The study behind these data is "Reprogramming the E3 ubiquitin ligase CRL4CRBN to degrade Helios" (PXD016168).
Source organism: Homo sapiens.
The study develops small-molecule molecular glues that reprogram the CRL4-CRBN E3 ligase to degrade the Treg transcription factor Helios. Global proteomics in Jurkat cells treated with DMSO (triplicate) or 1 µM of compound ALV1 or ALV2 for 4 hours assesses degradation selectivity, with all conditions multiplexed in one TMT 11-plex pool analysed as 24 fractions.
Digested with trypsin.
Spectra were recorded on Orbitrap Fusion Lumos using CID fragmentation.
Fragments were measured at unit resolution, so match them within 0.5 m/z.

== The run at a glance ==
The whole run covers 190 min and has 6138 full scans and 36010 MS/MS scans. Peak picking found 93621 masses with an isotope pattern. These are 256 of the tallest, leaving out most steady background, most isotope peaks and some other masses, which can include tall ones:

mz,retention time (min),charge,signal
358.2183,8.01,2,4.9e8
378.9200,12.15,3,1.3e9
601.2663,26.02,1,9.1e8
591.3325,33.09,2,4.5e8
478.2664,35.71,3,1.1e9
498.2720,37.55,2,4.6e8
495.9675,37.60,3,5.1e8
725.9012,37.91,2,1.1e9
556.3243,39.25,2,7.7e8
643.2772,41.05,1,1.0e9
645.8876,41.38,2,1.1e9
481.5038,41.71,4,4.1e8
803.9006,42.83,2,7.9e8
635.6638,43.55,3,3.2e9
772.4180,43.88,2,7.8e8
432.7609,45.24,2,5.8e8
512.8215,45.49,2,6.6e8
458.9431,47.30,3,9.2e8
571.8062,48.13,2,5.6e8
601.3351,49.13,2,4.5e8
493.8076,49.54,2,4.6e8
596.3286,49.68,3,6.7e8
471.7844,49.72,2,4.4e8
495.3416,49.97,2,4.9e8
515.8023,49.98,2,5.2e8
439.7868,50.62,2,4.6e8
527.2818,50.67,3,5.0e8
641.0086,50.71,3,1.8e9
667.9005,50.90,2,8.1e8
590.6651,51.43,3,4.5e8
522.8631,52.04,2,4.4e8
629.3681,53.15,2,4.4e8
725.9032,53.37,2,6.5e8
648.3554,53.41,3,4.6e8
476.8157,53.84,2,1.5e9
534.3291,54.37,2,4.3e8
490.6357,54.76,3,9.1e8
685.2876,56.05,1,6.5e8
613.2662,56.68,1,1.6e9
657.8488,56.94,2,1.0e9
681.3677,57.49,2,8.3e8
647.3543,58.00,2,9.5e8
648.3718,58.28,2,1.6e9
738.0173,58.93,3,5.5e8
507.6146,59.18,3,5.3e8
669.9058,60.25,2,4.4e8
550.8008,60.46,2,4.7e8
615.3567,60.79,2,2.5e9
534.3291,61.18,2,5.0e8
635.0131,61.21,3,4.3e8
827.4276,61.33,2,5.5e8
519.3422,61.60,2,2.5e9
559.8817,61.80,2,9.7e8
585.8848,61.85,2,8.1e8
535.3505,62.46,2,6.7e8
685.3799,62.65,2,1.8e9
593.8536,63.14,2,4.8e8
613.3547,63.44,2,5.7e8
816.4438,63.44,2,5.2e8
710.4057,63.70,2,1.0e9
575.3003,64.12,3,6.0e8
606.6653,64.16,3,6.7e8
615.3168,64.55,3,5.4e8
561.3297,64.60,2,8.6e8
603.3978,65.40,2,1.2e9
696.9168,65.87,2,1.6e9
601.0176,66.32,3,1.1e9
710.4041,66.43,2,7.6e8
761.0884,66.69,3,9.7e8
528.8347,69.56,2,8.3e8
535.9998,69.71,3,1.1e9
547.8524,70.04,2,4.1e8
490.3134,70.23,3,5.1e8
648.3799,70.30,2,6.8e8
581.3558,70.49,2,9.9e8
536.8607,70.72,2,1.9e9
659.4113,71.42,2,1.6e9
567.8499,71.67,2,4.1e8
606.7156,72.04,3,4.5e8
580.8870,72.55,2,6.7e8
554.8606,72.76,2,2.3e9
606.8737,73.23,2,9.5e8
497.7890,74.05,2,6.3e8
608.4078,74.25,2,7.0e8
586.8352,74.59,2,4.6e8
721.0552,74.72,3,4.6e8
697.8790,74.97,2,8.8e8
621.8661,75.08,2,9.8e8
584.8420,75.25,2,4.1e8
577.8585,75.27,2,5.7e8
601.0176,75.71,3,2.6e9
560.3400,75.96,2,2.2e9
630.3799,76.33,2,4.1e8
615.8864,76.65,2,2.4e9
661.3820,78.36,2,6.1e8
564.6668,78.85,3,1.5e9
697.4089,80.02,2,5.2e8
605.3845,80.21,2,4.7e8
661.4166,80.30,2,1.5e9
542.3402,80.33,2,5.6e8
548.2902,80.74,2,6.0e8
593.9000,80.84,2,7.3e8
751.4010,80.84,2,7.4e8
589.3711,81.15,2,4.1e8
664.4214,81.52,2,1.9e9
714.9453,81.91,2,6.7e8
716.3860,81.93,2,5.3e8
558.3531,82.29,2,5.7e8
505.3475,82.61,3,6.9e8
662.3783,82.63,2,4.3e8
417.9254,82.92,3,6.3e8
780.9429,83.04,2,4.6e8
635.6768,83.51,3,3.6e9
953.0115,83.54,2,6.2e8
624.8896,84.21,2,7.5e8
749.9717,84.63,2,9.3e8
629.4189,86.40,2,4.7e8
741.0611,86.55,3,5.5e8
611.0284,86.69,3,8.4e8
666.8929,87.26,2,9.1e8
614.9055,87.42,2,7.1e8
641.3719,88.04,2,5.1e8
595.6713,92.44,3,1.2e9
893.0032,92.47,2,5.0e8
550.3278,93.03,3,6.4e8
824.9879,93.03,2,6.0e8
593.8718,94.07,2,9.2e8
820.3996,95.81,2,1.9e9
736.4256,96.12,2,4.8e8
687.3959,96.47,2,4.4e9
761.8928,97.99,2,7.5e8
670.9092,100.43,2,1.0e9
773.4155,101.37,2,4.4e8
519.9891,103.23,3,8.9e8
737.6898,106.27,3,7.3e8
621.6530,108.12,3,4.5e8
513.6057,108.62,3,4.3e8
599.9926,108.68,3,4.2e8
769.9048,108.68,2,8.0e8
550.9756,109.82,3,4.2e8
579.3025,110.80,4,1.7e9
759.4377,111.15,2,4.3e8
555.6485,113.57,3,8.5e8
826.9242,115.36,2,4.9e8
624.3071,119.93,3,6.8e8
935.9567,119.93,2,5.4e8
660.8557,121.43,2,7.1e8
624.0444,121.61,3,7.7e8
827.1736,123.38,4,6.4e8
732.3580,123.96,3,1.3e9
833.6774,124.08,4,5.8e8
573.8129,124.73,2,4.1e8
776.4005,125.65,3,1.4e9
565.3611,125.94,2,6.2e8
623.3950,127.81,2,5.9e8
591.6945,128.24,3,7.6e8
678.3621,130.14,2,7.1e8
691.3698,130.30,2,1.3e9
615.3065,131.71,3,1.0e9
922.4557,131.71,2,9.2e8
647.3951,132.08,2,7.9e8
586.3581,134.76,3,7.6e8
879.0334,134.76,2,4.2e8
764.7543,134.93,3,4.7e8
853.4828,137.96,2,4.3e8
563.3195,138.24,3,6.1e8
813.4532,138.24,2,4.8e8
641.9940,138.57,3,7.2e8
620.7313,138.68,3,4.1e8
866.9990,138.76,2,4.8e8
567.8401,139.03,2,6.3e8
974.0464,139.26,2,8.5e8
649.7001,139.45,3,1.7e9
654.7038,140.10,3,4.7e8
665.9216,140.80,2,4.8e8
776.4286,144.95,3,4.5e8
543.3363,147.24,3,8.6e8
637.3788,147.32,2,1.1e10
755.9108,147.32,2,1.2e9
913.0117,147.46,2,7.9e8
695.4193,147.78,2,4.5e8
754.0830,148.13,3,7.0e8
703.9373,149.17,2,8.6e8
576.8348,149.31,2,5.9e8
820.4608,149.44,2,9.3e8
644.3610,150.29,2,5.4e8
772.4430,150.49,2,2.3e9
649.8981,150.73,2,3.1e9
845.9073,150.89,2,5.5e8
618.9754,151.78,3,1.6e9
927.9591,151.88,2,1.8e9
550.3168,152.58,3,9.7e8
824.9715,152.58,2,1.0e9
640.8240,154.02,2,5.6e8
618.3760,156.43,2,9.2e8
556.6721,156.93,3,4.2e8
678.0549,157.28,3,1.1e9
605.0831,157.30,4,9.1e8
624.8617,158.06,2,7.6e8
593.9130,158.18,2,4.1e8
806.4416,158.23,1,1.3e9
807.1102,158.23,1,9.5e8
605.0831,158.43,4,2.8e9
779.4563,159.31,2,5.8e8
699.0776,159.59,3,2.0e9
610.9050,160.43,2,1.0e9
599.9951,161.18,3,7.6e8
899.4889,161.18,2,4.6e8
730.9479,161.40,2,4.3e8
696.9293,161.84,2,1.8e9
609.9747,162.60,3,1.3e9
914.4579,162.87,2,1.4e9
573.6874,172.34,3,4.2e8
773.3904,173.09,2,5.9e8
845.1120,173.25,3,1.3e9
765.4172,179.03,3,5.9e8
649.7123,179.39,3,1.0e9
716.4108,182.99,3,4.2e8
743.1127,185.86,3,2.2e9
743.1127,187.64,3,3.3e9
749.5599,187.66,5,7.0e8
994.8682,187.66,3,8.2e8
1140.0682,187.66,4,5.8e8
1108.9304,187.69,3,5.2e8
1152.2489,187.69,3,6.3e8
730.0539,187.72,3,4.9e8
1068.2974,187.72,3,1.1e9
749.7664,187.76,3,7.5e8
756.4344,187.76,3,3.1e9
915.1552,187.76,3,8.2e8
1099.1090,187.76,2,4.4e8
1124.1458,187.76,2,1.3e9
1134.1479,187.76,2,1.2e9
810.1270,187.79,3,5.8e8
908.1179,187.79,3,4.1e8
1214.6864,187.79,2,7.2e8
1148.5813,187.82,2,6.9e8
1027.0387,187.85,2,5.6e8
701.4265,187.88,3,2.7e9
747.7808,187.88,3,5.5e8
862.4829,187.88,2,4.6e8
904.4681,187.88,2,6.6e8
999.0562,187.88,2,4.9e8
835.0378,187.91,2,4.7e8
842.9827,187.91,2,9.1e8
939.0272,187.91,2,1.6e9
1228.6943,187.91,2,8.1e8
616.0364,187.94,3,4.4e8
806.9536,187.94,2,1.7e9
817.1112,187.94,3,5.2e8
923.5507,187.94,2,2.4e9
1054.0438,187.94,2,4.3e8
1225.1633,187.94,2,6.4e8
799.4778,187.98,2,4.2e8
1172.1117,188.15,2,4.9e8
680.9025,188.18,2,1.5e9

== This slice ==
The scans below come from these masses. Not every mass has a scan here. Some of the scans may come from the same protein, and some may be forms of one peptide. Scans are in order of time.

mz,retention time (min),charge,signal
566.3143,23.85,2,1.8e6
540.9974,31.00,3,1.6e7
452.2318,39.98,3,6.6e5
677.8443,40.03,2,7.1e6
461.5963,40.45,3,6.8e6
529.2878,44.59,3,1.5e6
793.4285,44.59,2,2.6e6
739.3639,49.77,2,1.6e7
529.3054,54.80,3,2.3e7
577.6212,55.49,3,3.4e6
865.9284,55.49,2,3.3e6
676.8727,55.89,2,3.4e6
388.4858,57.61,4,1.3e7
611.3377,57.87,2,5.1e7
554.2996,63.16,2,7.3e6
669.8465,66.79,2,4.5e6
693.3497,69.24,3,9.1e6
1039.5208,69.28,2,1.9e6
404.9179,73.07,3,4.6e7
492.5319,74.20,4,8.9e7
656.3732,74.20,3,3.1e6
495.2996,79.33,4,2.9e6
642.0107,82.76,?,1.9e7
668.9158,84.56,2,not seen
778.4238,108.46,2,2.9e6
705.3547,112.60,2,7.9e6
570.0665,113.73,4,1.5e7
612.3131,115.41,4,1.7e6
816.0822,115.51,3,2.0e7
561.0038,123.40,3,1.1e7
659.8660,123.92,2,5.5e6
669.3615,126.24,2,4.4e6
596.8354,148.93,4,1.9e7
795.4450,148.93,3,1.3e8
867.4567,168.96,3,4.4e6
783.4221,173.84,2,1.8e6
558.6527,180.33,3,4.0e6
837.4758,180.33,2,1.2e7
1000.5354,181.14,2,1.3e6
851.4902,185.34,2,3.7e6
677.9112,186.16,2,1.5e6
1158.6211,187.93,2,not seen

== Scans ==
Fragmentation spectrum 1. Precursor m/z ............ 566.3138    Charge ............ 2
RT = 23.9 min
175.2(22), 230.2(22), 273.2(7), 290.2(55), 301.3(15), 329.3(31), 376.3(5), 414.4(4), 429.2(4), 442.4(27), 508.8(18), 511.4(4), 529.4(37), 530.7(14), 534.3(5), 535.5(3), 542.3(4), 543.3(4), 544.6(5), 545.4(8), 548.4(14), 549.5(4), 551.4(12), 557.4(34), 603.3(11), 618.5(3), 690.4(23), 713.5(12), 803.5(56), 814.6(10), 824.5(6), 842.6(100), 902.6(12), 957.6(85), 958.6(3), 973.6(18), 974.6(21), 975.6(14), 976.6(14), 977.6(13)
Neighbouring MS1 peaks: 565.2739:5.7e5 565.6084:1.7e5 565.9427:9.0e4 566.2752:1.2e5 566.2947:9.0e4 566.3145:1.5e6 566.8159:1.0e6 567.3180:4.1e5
Peak assignments:
y1	175.2
y2	290.2
y5	603.3
y6	690.4
y7	803.5
b1	329.3
b2	442.4
b3	529.4
b5	713.5
b6	842.6
b7	957.6
y2-NH3	273.2
b3-H2O	511.4
b6-H2O	824.5
a1	301.3
a2	414.4
a6	814.6
parent-H2O^2+	557.4
b7 13C	958.6
Suggested sequence: [+229.1629]-VISPSEDR - 0.99

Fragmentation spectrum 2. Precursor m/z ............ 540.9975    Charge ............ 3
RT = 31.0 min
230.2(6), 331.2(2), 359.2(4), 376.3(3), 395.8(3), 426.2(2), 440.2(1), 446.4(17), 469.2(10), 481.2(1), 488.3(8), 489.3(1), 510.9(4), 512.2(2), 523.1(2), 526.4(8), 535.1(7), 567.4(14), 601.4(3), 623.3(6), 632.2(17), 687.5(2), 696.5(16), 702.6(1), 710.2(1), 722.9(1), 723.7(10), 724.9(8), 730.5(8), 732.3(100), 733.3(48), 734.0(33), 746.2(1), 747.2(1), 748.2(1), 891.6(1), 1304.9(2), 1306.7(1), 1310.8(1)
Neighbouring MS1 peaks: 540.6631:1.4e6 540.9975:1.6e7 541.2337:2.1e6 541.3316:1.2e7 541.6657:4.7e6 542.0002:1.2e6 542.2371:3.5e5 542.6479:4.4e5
Peak assignments:
y1	376.3
y3^2+	395.8
y4	891.6
y4^2+	446.4
y5^2+	510.9
y6^2+	567.4
y7^2+	632.2
b1	359.2
b2	488.3
b3	601.4
b4	730.5
parent-H2O^3+	535.1
b2 13C	489.3
Suggested sequence: [+229.1629]-EELETGK[+229.1629]K[+229.1629] - 0.99

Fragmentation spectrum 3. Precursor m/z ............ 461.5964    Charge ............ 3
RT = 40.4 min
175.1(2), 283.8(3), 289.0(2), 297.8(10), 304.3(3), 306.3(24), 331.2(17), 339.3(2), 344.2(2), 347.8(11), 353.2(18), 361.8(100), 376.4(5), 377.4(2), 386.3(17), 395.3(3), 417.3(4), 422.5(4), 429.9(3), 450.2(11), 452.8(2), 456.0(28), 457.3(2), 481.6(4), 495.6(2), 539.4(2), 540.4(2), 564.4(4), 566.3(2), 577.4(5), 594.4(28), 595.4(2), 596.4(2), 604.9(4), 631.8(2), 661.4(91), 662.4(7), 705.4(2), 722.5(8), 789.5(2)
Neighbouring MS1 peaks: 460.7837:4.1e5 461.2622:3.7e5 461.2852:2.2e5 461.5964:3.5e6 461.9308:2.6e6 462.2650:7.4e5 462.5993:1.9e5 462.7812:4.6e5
Peak assignments:
y2	304.3
y3	417.3
y4	564.4
y5	661.4
y5^2+	331.2
y6	789.5
y6^2+	395.3
y8^3+	347.8
b2	457.3
b3	594.4
b3^2+	297.8
b4	722.5
b4^2+	361.8
b7^2+	540.4
b8^2+	604.9
y6-H2O^2+	386.3
b3-NH3	577.4
parent-H2O^3+	456.0
b3 13C	595.4
y5 13C	662.4
Suggested sequence: [+229.1629]-INHQPFLER - 0.99

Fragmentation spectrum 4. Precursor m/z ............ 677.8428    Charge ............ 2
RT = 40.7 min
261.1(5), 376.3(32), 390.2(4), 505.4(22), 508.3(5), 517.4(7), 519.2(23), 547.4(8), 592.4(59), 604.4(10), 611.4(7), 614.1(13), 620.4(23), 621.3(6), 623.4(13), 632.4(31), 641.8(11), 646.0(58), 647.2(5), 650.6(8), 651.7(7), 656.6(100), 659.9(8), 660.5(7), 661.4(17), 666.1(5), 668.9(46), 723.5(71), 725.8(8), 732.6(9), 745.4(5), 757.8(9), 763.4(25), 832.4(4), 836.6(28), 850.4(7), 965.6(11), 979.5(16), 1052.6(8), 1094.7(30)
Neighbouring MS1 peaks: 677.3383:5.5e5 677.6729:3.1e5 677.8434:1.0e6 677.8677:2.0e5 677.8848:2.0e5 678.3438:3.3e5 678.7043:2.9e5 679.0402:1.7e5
Peak assignments:
y1	376.3
y2	505.4
y3	592.4
y4	723.5
y5	836.6
y6	965.6
y7	1094.7
b2	261.1
b3	390.2
b4	519.2
b5	632.4
b6	763.4
b7	850.4
b8	979.5
b6-H2O	745.4
b7-H2O	832.4
parent-H2O^2+	668.9
Suggested sequence: LM[+15.9949]EEIMSEK[+229.1629] - 0.99

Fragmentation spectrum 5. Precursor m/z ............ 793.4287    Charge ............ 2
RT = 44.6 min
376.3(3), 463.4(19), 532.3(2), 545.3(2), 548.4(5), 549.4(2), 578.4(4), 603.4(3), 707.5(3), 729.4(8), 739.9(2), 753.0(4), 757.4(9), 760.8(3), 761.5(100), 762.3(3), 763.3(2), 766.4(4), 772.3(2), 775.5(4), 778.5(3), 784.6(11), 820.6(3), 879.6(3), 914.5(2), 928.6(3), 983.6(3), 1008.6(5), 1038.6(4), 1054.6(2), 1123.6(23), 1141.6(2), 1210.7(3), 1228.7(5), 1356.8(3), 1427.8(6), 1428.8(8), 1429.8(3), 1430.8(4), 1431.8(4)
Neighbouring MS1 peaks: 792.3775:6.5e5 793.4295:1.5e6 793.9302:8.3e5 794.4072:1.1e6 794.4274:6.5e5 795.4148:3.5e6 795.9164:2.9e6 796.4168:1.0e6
Peak assignments:
y1	376.3
y2	463.4
y3	578.4
y4	707.5
y5	820.6
y6	983.6
y7	1054.6
y8	1141.6
y9	1228.7
b4	532.3
b5	603.4
b6	766.4
b7	879.6
b8	1008.6
b9	1123.6
parent-H2O^2+	784.6
Suggested sequence: [+229.1629]-GASSAYLEN[+0.9840]SK[+229.1629] - 0.99

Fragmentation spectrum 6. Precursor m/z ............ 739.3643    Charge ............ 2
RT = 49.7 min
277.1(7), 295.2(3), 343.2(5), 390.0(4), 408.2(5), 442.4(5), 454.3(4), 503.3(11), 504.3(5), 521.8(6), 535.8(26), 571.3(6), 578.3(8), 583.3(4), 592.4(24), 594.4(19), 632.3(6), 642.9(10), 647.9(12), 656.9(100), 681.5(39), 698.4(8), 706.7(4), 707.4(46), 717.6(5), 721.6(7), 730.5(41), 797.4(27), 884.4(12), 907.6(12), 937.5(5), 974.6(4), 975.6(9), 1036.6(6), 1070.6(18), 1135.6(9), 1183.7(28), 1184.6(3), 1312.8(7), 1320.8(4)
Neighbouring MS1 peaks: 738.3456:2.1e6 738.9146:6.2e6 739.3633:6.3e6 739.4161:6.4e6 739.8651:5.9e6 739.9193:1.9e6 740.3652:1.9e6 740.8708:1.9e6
Peak assignments:
y2	295.2
y3	408.2
y4	571.3
y6	797.4
y7	884.4
b3	594.4
b4	681.5
b6	907.6
b6^2+	454.3
b7	1070.6
b7^2+	535.8
b8	1183.7
b8^2+	592.4
b9	1312.8
b9^2+	656.9
y2-H2O	277.1
b9-H2O^2+	647.9
parent-H2O^2+	730.5
b8 13C	1184.6
Suggested sequence: [+229.1629]-NLHSPEYLEM[+15.9949] - 0.98

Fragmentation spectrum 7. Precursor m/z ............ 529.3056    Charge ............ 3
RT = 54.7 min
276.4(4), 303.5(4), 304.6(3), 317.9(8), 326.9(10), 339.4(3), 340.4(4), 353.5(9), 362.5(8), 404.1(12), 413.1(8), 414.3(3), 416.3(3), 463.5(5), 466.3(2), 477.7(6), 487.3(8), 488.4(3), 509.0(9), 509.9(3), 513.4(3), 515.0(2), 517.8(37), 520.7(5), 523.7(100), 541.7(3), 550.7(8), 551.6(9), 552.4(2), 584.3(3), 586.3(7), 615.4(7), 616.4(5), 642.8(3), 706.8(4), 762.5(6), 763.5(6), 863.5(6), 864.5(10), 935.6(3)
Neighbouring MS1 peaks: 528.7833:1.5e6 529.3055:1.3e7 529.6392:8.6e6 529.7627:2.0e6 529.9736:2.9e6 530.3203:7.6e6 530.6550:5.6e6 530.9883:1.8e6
Peak assignments:
y3	416.3
y4	487.3
y5	615.4
y6	762.5
y7	863.5
b3	551.6
b4^2+	326.9
b5^2+	362.5
b4-H2O^2+	317.9
b5-H2O^2+	353.5
b6-H2O^2+	404.1
parent-H2O^3+	523.7
y4 13C	488.4
b3 13C	552.4
Suggested sequence: [+229.1629]-ALHTATFQALQR - 0.99

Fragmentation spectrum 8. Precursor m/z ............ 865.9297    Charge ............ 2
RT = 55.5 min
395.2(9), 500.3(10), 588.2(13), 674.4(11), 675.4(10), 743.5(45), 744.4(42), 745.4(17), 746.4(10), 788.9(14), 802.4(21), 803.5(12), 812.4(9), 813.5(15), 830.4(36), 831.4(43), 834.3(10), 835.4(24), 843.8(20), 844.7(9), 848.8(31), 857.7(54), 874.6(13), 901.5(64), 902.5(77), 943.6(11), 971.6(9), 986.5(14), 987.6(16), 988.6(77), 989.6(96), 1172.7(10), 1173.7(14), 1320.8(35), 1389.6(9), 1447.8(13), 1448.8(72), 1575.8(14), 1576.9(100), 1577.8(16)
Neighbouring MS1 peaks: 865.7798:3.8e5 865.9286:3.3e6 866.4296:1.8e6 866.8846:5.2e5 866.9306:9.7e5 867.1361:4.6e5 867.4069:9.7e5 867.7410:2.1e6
Peak assignments:
y6	743.5
y7	830.4
y9	986.5
b4	674.4
b6	802.4
b7	901.5
b8	988.6
b10	1172.7
b12	1447.8
b13	1575.8
y3-NH3	395.2
y7-H2O	812.4
b8-NH3	971.6
b6 13C	803.5
Suggested sequence: [+229.1629]-LGC[+57.0215]NAGVSPSFQQH - 0.99

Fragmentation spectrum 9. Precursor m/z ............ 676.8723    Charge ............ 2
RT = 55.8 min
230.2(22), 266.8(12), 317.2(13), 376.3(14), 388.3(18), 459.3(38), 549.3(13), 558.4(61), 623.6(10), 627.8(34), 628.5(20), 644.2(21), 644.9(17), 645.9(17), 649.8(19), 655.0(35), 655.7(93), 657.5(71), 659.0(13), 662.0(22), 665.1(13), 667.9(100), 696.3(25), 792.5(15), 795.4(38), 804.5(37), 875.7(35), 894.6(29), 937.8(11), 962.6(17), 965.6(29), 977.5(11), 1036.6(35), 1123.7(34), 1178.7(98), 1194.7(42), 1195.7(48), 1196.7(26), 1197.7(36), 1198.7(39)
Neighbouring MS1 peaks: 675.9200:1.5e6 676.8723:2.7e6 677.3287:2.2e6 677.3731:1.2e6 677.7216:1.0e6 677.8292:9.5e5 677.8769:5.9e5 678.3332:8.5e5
Peak assignments:
y5	549.3
y6	696.3
y7	795.4
y8	894.6
y9	965.6
y10	1036.6
b1	317.2
b2	388.3
b3	459.3
b4	558.4
b5	657.5
b6	804.5
b7	875.7
b8	962.6
b10	1178.7
parent-H2O^2+	667.9
Suggested sequence: [+229.1629]-SAAVVFASTDR - 0.99

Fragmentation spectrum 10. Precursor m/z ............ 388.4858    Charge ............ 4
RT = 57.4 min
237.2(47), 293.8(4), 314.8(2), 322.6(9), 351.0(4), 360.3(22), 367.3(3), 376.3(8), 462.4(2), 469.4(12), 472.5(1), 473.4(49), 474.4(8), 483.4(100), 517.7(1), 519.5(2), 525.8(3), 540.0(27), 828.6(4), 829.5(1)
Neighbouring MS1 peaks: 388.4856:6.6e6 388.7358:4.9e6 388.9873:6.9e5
Peak assignments:
y1	376.3
y2	473.4
y2^2+	237.2
y3^2+	293.8
y6^2+	462.4
y7^2+	519.5
b1	367.3
b5	828.6
b6^2+	483.4
b6^3+	322.6
b7^2+	540.0
b7^3+	360.3
y2 13C	474.4
b5 13C	829.5
Suggested sequence: [+229.1629]-HFNSLHIPK[+229.1629] - 0.99

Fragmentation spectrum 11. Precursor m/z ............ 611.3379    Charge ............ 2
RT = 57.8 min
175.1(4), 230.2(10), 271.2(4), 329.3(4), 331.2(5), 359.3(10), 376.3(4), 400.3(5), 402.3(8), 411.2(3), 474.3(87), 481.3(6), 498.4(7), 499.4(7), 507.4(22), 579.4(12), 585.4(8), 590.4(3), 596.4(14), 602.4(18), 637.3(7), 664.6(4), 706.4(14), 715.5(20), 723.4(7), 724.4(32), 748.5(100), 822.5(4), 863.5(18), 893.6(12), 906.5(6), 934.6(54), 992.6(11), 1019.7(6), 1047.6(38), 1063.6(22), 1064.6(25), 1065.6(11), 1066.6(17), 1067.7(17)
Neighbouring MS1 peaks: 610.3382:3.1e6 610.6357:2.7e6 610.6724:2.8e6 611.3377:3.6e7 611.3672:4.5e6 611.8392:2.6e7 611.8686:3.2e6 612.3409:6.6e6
Peak assignments:
y1	175.1
y4	498.4
y5	585.4
y6	748.5
y7	863.5
b1	359.3
b2	474.3
b3	637.3
b4	724.4
b6	934.6
b7	1047.6
y2-NH3	271.2
y4-NH3	481.3
b4-H2O	706.4
a1	331.2
a6	906.5
a7	1019.7
parent-H2O^2+	602.4
Suggested sequence: [+229.1629]-EDYSPLIR - 0.99

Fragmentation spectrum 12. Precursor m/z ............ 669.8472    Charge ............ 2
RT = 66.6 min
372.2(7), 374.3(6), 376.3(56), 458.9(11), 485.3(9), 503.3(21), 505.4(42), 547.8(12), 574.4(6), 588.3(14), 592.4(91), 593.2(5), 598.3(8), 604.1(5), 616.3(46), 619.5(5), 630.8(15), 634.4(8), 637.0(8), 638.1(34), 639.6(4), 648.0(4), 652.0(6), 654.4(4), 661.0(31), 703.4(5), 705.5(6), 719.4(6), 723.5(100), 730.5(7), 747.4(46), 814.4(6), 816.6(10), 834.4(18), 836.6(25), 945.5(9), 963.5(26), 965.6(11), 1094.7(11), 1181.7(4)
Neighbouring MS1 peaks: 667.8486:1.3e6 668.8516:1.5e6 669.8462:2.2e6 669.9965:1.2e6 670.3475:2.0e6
Against scan 4, the neutral mass is about 15.99 Da lighter. Shared peaks include that scan's y1, y2, y3, y4, y5, y6 and y7. Shifted by that mass: scan 4's b3 to 374.3, b4 to 503.3, b5 to 616.3, b6 to 747.4, b7 to 834.4.
Peak assignments:
y1	376.3
y2	505.4
y3	592.4
y4	723.5
y5	836.6
y6	965.6
y7	1094.7
y7^2+	547.8
b3	374.3
b4	503.3
b5	616.3
b6	747.4
b7	834.4
b8	963.5
y3-H2O	574.4
y4-H2O	705.5
b4-H2O	485.3
b5-H2O	598.3
b8-H2O	945.5
a5	588.3
a6	719.4
parent-H2O^2+	661.0
Suggested sequence: LMEEIMSEK[+229.1629] - 0.99

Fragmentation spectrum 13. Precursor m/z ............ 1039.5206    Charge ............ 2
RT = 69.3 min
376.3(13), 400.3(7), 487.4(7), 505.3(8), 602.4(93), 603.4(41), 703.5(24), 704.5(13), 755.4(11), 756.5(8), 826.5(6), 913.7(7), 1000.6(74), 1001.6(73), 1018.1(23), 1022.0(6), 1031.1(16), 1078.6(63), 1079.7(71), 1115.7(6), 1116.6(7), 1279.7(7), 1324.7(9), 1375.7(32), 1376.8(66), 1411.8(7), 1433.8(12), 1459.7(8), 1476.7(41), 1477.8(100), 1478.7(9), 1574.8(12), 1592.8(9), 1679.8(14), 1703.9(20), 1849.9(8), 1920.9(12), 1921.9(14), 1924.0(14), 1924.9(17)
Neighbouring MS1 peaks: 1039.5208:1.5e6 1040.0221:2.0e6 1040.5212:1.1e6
Peak assignments:
y1	376.3
y2	505.3
y4	755.4
y5	826.5
y6	913.7
y7	1000.6
y8	1115.7
y10	1375.7
y11	1476.7
b2	400.3
b4	602.4
b5	703.5
b8	1078.6
y11-NH3	1459.7
y12-NH3	1574.8
b4 13C	603.4
b5 13C	704.5
Suggested sequence: [+229.1629]-GLSDTPYDSSASYEK[+229.1629] - 0.99

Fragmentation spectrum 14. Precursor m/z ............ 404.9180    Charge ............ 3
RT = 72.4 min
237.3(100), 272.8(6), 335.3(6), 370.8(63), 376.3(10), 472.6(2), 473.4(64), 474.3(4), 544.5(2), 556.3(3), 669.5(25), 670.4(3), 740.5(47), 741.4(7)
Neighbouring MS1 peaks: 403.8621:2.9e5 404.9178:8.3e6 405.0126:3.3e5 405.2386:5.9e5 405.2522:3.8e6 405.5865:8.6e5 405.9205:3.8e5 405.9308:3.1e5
Peak assignments:
y1	376.3
y2	473.4
y3^2+	272.8
b4	669.5
b4^2+	335.3
y2^2+ or b2^2+	237.3
y5^2+ or b5^2+	370.8
b5 or y5	740.5
y2 13C	474.3
b4 13C	670.4
Suggested sequence: [+229.1629]-DQVPAPK[+229.1629] - 0.95

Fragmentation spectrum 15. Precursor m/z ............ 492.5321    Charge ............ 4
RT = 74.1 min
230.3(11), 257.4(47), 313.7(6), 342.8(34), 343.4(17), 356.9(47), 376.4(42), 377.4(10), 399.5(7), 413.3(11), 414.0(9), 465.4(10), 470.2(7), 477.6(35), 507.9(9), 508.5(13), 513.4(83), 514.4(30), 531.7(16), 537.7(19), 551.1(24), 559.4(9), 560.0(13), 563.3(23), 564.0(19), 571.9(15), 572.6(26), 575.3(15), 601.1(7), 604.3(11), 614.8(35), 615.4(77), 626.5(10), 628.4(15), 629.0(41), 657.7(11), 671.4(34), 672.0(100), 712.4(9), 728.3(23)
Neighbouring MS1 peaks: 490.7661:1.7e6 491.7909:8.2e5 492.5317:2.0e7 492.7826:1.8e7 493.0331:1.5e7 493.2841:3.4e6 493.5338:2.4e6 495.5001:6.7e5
Peak assignments:
y1	376.4
y2	513.4
y2^2+	257.4
y3	626.5
y3^2+	313.7
y6^2+	507.9
y7^2+	571.9
y8^2+	628.4
b3	575.3
b4	712.4
b4^2+	356.9
b5^2+	413.3
b6^2+	477.6
b7^2+	551.1
b8^2+	614.8
b9^2+	671.4
b10^2+	728.3
y1 13C	377.4
y2 13C	514.4
Suggested sequence: [+229.1629]-GQC[+57.0215]HLQFQLIHK[+229.1629] - 0.99

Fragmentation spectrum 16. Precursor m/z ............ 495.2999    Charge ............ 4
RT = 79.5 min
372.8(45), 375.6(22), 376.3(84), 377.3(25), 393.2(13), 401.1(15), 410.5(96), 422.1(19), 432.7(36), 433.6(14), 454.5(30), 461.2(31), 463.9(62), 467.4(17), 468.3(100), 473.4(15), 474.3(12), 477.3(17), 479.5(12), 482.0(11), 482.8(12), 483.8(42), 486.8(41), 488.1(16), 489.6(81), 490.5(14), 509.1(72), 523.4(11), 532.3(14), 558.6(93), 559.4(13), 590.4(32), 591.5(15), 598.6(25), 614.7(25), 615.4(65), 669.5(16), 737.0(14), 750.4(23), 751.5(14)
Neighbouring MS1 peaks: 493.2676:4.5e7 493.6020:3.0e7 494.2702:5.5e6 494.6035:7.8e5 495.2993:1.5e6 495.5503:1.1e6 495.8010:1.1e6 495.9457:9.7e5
Peak assignments:
y1	376.3
y3	590.4
y5^2+	432.7
y6^2+	482.0
b4^2+	509.1
b5^2+	558.6
y8^3+ or b6^3+	410.5
y4 or b2	750.4
y1 13C	377.3
y3 13C	591.5
Suggested sequence: [+229.1629]-K[+229.1629]YEHVLC[+57.0215]TLK[+229.1629] - 0.98

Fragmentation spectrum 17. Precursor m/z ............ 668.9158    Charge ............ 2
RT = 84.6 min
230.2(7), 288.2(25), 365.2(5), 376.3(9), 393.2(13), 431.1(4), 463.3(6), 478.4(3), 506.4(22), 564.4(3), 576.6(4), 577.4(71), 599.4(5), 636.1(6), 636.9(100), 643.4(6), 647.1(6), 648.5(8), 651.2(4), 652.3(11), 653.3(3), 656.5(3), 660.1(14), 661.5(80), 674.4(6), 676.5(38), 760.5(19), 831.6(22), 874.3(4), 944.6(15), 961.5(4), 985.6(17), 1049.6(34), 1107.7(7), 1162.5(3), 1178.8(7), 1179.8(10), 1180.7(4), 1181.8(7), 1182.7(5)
Peak assignments:
y1	376.3
y2	463.3
y3	564.4
y4	661.5
y5	760.5
y6	831.6
y7	944.6
b1	393.2
b2	506.4
b3	577.4
b4	676.5
b7	961.5
y4-H2O	643.4
a1	365.2
a2	478.4
a4	648.5
parent-H2O^2+	660.1
Suggested sequence: [+229.1629]-YLAVPTSK[+229.1629] - 0.99

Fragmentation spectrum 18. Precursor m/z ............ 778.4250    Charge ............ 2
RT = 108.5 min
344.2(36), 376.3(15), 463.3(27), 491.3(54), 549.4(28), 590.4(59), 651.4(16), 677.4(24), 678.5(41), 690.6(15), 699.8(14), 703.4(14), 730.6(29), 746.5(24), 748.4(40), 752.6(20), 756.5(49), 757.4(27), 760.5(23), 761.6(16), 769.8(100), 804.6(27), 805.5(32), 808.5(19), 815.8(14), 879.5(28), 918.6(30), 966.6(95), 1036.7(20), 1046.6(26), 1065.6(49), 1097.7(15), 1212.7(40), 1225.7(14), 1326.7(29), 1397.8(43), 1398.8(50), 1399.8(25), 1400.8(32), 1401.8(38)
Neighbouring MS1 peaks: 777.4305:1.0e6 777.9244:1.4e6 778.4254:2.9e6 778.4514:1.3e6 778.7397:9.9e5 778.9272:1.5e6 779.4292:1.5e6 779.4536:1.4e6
Peak assignments:
y6^2+	376.3
y7	808.5
y8	879.5
y9	966.6
y10	1065.6
y11	1212.7
b1	344.2
b2	491.3
b3	590.4
b4	677.4
b5	748.4
b6	805.5
b7	918.6
b8	1046.6
b5-H2O	730.6
a2	463.3
parent-H2O^2+	769.8
Suggested sequence: [+229.1629]-NFVSAGIQTSFR - 0.99

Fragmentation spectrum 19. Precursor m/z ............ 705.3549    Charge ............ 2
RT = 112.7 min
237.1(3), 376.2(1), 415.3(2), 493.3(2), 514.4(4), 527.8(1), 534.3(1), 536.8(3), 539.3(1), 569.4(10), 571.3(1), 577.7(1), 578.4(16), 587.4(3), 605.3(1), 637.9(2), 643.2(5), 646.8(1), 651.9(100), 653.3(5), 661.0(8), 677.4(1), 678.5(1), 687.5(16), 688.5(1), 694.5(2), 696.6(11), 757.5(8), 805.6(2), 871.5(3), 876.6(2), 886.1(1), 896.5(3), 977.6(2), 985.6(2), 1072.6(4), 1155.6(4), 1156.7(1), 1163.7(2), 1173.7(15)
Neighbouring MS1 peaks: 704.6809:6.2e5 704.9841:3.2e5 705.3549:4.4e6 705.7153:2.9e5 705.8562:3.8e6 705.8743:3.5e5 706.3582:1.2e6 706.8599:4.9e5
Peak assignments:
y2	237.1
y6	653.3
y8	896.5
b2	415.3
b3	514.4
b5	757.5
b6	871.5
b8	1072.6
b9	1173.7
y9-H2O	977.6
b9-H2O	1155.6
parent-H2O^2+	696.6
Suggested sequence: [+229.1629]-ANVGWNNSTFA - 0.99

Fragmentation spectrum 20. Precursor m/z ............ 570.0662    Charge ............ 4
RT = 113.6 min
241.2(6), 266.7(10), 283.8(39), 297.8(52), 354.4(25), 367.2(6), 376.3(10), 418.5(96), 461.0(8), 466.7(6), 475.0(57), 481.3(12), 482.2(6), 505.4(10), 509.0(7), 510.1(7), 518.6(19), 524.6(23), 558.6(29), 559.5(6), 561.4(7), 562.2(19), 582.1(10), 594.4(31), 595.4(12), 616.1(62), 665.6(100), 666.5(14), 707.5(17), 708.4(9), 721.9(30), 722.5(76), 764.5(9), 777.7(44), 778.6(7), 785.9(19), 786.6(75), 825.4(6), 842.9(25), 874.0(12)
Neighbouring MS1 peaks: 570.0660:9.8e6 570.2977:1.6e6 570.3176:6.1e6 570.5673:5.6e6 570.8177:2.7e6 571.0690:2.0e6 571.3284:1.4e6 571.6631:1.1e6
Peak assignments:
y1	376.3
y2	505.4
y6^2+	509.0
y7^2+	558.6
y8^2+	616.1
y9^2+	665.6
y10^2+	721.9
y11^2+	785.9
y12^2+	842.9
y12^3+	562.2
b1	367.2
b2	481.3
b2^2+	241.2
b3	594.4
b3^2+	297.8
b4	707.5
b4^2+	354.4
b5^2+	418.5
b6^2+	475.0
b8^2+	582.1
b7^2+ or y11^3+	524.6
b3 13C	595.4
b4 13C	708.4
Suggested sequence: [+229.1629]-HNILQIVDVC[+57.0215]HDVEK[+229.1629] - 0.99

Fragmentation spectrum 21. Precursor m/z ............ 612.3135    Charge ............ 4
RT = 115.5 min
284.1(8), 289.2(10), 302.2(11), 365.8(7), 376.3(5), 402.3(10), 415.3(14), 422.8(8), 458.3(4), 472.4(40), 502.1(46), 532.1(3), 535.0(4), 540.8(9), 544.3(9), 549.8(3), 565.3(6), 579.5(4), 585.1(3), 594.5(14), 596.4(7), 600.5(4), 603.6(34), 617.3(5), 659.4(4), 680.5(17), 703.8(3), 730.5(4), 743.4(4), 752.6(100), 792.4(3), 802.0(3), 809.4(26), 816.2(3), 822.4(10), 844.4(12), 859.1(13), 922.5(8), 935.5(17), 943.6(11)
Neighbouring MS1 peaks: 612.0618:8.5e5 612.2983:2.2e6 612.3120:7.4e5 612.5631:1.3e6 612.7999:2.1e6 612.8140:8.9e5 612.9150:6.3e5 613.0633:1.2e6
Peak assignments:
y1	376.3
y4	743.4
y8^2+	603.6
y10^2+	703.8
y11^2+	752.6
y11^3+	502.1
y12^2+	802.0
y13^2+	859.1
b3	617.3
b4	730.5
b5	844.4
b5^2+	422.8
b6	943.6
b6^2+	472.4
Suggested sequence: [+229.1629]-QC[+57.0215]VINVPSLC[+57.0215]GMDHTEK[+229.1629] - 0.99

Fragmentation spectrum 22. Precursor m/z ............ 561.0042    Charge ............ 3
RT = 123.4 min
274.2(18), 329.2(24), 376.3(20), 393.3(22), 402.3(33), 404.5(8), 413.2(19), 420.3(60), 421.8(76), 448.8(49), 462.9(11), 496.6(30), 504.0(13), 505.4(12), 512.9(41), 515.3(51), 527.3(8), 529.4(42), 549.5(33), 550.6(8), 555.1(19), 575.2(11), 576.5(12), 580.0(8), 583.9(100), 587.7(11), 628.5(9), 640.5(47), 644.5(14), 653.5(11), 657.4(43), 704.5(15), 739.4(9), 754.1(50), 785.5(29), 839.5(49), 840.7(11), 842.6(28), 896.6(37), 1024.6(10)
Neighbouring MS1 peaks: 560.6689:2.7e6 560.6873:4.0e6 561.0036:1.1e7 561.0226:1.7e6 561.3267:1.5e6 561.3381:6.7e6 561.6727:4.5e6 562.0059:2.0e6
Peak assignments:
y2	274.2
y3	402.3
y4	515.3
y5	628.5
y7	839.5
y7^2+	420.3
y8	896.6
y8^2+	448.8
y9	1024.6
y9^2+	512.9
b3	529.4
b4	657.4
b4^2+	329.2
b5	785.5
b5^2+	393.3
b6	842.6
b6^2+	421.8
b8^2+	527.3
b9^2+	583.9
b10^2+	640.5
b11^2+	704.5
b12^2+	754.1
parent-H2O^3+	555.1
y7 13C	840.7
Suggested sequence: [+229.1629]-LSVQQGPNLLQVR - 0.99

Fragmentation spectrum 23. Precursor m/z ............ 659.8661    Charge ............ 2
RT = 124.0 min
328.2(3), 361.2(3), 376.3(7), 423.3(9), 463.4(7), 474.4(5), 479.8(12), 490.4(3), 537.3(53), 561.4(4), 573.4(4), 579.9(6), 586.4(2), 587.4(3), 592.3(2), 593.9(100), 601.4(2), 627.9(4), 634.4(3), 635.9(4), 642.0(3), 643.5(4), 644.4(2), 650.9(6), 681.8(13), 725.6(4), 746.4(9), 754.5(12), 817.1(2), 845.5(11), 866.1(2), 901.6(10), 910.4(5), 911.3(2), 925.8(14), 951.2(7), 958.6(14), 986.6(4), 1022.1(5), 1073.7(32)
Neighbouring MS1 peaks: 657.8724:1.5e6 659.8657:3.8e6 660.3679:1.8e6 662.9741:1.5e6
Peak assignments:
y3	361.2
y4	474.4
y5	573.4
b2	490.4
b3	561.4
b5	746.4
b6	845.5
b7	958.6
b8	1073.7
b4-NH3	601.4
parent-H2O^2+	650.9
Suggested sequence: [+229.1629]-M[+15.9949]IAGQVLDIN - 0.99

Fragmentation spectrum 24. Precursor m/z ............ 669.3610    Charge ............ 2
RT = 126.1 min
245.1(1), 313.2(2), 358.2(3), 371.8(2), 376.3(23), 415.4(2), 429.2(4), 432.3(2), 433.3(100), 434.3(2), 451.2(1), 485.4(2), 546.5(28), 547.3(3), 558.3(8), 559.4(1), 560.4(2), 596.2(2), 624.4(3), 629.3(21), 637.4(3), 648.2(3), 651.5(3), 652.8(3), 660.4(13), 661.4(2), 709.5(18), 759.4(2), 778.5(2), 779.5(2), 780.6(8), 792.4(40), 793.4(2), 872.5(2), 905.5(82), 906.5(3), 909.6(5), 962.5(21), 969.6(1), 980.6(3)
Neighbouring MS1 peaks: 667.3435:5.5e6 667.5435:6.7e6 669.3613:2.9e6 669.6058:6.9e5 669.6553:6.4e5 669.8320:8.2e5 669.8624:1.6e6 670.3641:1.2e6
Peak assignments:
y5	558.3
y6	629.3
y9	980.6
b2	358.2
b3	415.4
b4	596.2
b5	709.5
b6	780.6
b8-NH3 or y9-H2O	962.5
parent-H2O^2+	660.4
y5 13C	559.4
Suggested sequence: [+229.1629]-GAGT[+79.9663]LAAQALR - 0.95

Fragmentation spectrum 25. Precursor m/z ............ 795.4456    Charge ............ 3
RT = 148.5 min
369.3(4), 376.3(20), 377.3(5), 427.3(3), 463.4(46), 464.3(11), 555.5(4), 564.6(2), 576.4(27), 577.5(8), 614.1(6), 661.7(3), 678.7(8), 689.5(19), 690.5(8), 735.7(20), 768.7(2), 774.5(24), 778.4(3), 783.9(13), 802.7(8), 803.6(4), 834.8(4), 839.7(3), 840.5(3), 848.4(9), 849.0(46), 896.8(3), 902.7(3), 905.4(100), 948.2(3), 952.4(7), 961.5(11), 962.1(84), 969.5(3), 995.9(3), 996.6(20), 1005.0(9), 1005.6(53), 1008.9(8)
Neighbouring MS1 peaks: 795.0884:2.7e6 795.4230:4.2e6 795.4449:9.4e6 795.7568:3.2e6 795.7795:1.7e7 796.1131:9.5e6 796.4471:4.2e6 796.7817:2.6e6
Peak assignments:
y1	376.3
y2	463.4
y3	576.4
y4	689.5
y5	802.7
b7	969.5
b9^2+	564.6
b10^2+	614.1
b12^2+	735.7
b14^2+	848.4
b15^2+	905.4
b16^2+	961.5
b17^2+	1005.0
y1 13C	377.3
y2 13C	464.3
y3 13C	577.5
y4 13C	690.5
y5 13C	803.6
Suggested sequence: [+229.1629]-SNHSAQDSAVENLLLLSK[+229.1629] - 0.99

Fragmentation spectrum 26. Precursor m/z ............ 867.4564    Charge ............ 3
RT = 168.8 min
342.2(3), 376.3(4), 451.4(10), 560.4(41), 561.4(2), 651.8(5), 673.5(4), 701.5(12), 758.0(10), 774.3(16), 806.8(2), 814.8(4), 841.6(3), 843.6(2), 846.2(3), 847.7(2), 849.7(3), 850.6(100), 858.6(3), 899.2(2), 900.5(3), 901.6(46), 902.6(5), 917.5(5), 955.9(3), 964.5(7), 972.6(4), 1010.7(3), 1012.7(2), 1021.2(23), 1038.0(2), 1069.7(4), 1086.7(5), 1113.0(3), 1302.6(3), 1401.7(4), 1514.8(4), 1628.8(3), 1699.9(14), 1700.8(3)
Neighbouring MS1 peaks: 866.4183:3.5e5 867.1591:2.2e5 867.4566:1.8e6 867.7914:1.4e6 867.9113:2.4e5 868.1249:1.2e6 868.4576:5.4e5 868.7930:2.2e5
Peak assignments:
y1	376.3
y3	560.4
y4	673.5
y6	901.6
y6^2+	451.4
y7	972.6
y8	1086.7
b9	1302.6
b9^2+	651.8
b10	1401.7
b10^2+	701.5
b11	1514.8
b11^2+	758.0
b12	1628.8
b13	1699.9
b13^2+	850.6
b14^2+	899.2
b15^2+	964.5
b16^2+	1021.2
b13-H2O^2+	841.6
y3 13C	561.4
y6 13C	902.6
b13 13C	1700.8
Suggested sequence: [+229.1629]-VIDEQDEDEVLNAPMLPSK[+229.1629] - 0.99

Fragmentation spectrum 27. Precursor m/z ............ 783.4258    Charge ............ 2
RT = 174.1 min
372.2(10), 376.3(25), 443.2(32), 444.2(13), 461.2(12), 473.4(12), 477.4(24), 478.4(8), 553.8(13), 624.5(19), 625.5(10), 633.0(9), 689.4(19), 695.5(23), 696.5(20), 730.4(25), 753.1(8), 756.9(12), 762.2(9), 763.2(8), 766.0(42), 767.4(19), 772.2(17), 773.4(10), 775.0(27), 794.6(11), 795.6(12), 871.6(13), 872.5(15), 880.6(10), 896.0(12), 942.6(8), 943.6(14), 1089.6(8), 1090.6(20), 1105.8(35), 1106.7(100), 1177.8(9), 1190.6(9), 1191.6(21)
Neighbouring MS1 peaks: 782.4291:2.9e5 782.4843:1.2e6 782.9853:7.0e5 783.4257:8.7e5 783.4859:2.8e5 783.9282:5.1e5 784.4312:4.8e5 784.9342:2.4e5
Peak assignments:
y1	376.3
y2	477.4
y3	624.5
y4	695.5
y5	794.6
y8	1105.8
b4	461.2
b8	871.6
b9	942.6
b10	1089.6
b11	1190.6
b3-H2O	372.2
b4-H2O	443.2
b4-H2O 13C	444.2
y2 13C	478.4
Suggested sequence: [+42.0106]-M[+15.9949]ISAPDVVAFTK[+229.1629] - 0.99

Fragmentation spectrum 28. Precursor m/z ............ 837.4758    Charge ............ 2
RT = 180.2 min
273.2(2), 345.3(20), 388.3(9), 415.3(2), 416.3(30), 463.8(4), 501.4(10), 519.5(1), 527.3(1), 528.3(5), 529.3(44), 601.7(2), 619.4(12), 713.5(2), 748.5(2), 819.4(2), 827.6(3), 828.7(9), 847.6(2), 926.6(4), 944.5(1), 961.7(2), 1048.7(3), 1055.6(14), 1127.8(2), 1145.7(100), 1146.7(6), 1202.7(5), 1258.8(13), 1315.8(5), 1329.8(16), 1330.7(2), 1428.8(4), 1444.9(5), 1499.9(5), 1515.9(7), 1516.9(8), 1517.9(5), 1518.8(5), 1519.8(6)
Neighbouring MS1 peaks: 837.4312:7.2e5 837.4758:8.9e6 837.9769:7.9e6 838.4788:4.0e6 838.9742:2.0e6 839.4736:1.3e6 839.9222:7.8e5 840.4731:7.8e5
Peak assignments:
y5	619.4
y6	748.5
y7	847.6
y8	961.7
y9	1048.7
y10	1145.7
y11	1258.8
y12	1329.8
b1	345.3
b2	416.3
b3	529.3
b5	713.5
b6	827.6
b7	926.6
b8	1055.6
b9	1202.7
b10	1315.8
b11	1428.8
b12	1499.9
y8-NH3	944.5
y10-H2O	1127.8
a2	388.3
a3	501.4
parent-H2O^2+	828.7
y10 13C	1146.7
y12 13C	1330.7
Suggested sequence: [+229.1629]-DALPSNVEFLLAR - 0.99

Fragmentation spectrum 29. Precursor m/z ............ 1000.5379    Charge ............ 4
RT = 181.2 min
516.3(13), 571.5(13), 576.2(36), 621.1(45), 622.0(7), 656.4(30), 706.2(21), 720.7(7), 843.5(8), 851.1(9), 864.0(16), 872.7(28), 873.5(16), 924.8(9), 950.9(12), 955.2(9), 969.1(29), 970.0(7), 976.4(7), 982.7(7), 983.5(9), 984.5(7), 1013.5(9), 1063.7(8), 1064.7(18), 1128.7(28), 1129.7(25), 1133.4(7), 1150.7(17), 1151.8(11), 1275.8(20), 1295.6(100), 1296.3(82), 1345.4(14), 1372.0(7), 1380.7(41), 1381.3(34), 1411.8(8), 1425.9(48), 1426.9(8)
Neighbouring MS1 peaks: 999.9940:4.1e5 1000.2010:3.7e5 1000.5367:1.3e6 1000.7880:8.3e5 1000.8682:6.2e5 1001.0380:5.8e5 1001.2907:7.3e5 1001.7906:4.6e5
Peak assignments:
y8	843.5
y11	1150.7
y11^2+	576.2
y17^2+	872.7
y25^2+	1295.6
y25^3+	864.0
y27^2+	1380.7
b3	516.3
b8	1013.5
b9^2+	571.5
b10^2+	621.1
b11^2+	656.4
b20^2+	1128.7
y11 13C	1151.8
Suggested sequence: [+229.1629]-QGTPNTGQQVAVPDLAHQPSPPVN[+0.9840]GQPPLGSLQALVR - 0.40; or other - 0.60

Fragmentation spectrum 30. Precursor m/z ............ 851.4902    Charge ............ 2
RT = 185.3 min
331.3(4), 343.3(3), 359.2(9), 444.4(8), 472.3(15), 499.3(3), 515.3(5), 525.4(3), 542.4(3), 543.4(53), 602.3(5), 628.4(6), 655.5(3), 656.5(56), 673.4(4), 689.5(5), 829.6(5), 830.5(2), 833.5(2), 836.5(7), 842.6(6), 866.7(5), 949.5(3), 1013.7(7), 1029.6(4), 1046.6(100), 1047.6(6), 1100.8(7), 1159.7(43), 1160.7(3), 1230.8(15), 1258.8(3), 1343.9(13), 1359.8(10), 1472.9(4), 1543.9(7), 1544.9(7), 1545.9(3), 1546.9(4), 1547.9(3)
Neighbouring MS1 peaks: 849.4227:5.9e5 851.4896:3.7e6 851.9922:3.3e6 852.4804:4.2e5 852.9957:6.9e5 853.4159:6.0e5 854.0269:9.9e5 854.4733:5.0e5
Peak assignments:
y6	602.3
y7	689.5
y8	836.5
y9	949.5
y10	1046.6
y11	1159.7
y12	1230.8
y13	1343.9
b1	359.2
b2	472.3
b3	543.4
b4	656.5
b6	866.7
b7	1013.7
b8	1100.8
y10-NH3	1029.6
b3-H2O	525.4
a1	331.3
a2	444.4
a4	628.4
parent-H2O^2+	842.6
y10 13C	1047.6
y11 13C	1160.7
Suggested sequence: [+229.1629]-ELALPLFSPATASR - 0.99

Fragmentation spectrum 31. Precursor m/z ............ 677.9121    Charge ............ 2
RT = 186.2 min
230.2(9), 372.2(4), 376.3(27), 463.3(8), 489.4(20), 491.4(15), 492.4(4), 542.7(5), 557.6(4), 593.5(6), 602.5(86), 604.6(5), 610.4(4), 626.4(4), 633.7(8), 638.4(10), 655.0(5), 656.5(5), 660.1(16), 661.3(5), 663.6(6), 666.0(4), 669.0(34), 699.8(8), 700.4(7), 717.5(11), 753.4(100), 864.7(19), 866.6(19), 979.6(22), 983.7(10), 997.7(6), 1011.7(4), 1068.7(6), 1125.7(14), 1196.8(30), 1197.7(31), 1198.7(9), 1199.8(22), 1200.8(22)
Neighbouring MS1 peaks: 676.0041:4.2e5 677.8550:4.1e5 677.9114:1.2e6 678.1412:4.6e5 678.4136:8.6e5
Peak assignments:
y1	376.3
y2	489.4
y3	602.5
y4	717.5
y5	864.7
y6	1011.7
y7	1068.7
b3	491.4
b4	638.4
b5	753.4
b6	866.6
b7	979.6
a3	463.3
a4	610.4
parent-H2O^2+	669.0
b3 13C	492.4
Suggested sequence: [+229.1629]-GGFFDILK[+229.1629] - 0.99

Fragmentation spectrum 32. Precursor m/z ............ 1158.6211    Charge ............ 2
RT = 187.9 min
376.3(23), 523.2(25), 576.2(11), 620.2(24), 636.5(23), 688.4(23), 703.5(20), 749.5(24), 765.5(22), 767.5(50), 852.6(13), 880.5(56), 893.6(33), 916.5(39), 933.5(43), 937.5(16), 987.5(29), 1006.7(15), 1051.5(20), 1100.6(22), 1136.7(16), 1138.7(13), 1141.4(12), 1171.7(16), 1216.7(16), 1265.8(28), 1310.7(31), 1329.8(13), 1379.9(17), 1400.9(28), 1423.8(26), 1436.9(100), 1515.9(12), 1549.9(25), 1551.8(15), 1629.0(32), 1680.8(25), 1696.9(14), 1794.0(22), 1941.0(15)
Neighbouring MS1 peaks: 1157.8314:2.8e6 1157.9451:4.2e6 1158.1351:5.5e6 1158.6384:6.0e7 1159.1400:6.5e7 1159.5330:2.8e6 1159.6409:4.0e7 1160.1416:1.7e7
Peak assignments:
y1	376.3
y6	703.5
y11	1216.7
y12	1329.8
y13	1400.9
y14	1515.9
y15	1629.0
b4	688.4
b6	916.5
b7	987.5
b8	1100.6
b9	1171.7
b18	1941.0
y14-H2O^2+	749.5
Suggested sequence: [+229.1629]-DDIDLDALAAEIEGAGAAK[+229.1629] - 0.90

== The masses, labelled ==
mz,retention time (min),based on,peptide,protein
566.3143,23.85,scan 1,[+229.1629]-VISPSEDR,PRKCA
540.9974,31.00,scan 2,[+229.1629]-EELETGK[+229.1629]K[+229.1629],EIF5B
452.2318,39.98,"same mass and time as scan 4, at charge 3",LM[+15.9949]EEIMSEK[+229.1629],DDX5
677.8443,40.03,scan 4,LM[+15.9949]EEIMSEK[+229.1629],DDX5
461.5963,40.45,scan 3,[+229.1629]-INHQPFLER,DDX5
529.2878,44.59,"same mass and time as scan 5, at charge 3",[+229.1629]-GASSAYLEN[+0.9840]SK[+229.1629],UBE3A
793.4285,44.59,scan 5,[+229.1629]-GASSAYLEN[+0.9840]SK[+229.1629],UBE3A
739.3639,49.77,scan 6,[+229.1629]-NLHSPEYLEM[+15.9949],UBE3A
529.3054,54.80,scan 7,[+229.1629]-ALHTATFQALQR,UNC13D
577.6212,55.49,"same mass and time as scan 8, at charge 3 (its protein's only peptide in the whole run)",[+229.1629]-LGC[+57.0215]NAGVSPSFQQH,ITPK1 (rests on one peptide)
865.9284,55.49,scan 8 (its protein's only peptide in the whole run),[+229.1629]-LGC[+57.0215]NAGVSPSFQQH,ITPK1 (rests on one peptide)
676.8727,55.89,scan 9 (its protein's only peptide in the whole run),[+229.1629]-SAAVVFASTDR,ACADS (rests on one peptide)
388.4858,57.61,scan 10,[+229.1629]-HFNSLHIPK[+229.1629],BMS1
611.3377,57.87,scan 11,[+229.1629]-EDYSPLIR,UBE3A
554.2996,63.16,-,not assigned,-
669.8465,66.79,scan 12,LMEEIMSEK[+229.1629],DDX5
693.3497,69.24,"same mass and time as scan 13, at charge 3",[+229.1629]-GLSDTPYDSSASYEK[+229.1629],IKZF1
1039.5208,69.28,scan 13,[+229.1629]-GLSDTPYDSSASYEK[+229.1629],IKZF1
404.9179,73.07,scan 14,[+229.1629]-DQVPAPK[+229.1629],RIOK3
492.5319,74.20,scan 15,[+229.1629]-GQC[+57.0215]HLQFQLIHK[+229.1629],UNC13D
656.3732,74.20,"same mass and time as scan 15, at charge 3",[+229.1629]-GQC[+57.0215]HLQFQLIHK[+229.1629],UNC13D
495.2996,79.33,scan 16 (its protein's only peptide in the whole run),[+229.1629]-K[+229.1629]YEHVLC[+57.0215]TLK[+229.1629],MKS1 (rests on one peptide)
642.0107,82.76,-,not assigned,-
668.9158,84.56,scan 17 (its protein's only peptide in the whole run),[+229.1629]-YLAVPTSK[+229.1629],FLT1 (rests on one peptide)
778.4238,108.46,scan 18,[+229.1629]-NFVSAGIQTSFR,DDX5
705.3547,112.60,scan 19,[+229.1629]-ANVGWNNSTFA,MIF
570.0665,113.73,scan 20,[+229.1629]-HNILQIVDVC[+57.0215]HDVEK[+229.1629],DDX5
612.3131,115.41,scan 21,[+229.1629]-QC[+57.0215]VINVPSLC[+57.0215]GMDHTEK[+229.1629],PRKCA
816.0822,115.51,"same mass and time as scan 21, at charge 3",[+229.1629]-QC[+57.0215]VINVPSLC[+57.0215]GMDHTEK[+229.1629],PRKCA
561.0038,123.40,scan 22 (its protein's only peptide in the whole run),[+229.1629]-LSVQQGPNLLQVR,TMIGD2 (or a close relative) (rests on one peptide)
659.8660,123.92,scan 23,[+229.1629]-M[+15.9949]IAGQVLDIN,HNRNPC
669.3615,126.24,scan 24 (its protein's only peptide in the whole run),[+229.1629]-GAGT[+79.9663]LAAQALR,COX5B (rests on one peptide)
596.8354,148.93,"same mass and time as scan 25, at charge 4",[+229.1629]-SNHSAQDSAVENLLLLSK[+229.1629],IKZF1
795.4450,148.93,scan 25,[+229.1629]-SNHSAQDSAVENLLLLSK[+229.1629],IKZF1
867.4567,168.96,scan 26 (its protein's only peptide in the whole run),[+229.1629]-VIDEQDEDEVLNAPMLPSK[+229.1629],CARD11 (rests on one peptide)
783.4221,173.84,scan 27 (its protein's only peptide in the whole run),[+42.0106]-M[+15.9949]ISAPDVVAFTK[+229.1629],SMCR8 (rests on one peptide)
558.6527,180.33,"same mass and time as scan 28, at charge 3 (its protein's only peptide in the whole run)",[+229.1629]-DALPSNVEFLLAR,FBXO46 (rests on one peptide)
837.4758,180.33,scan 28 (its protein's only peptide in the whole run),[+229.1629]-DALPSNVEFLLAR,FBXO46 (rests on one peptide)
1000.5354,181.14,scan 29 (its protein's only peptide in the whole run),[+229.1629]-QGTPNTGQQVAVPDLAHQPSPPVN[+0.9840]GQPPLGSLQALVR (only a guess),"EEF1D, if the peptide is right (rests on one peptide)"
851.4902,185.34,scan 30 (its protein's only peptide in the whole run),[+229.1629]-ELALPLFSPATASR,TAF3 (rests on one peptide)
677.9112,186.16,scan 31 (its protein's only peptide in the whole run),[+229.1629]-GGFFDILK[+229.1629],ANKEF1 (rests on one peptide)
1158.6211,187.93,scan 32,[+229.1629]-DDIDLDALAAEIEGAGAAK[+229.1629],EIF5B

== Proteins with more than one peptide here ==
- Scans 1 and 21: 2 peptides of Protein kinase C alpha type (PRKCA, P17252). These scans cover residues 142-158 and 317-324 of its 672 residues.
- Scans 2 and 32: 2 peptides of Eukaryotic translation initiation factor 5B (EIF5B, O60841). These scans cover residues 15-33 and 257-264 of its 1220 residues.
- Scans 3, 4, 12, 18 and 20: 4 peptides of Probable ATP-dependent RNA helicase DDX5 (DDX5, P17844). These scans cover residues 156-164, 311-325, 332-340 and 548-559 of its 614 residues.
- Scans 5, 6 and 11: 3 peptides of Ubiquitin-protein ligase E3A (UBE3A, Q05086). These scans cover residues 91-101, 144-151 and 295-304 of its 875 residues.
- Scans 7 and 15: 2 peptides of Protein unc-13 homolog D (UNC13D, Q70J99). These scans cover residues 274-285 and 868-879 of its 1090 residues.
- Scans 13 and 25: 2 peptides of DNA-binding protein Ikaros (IKZF1, Q13422). These scans cover residues 287-301 and 361-378 of its 519 residues.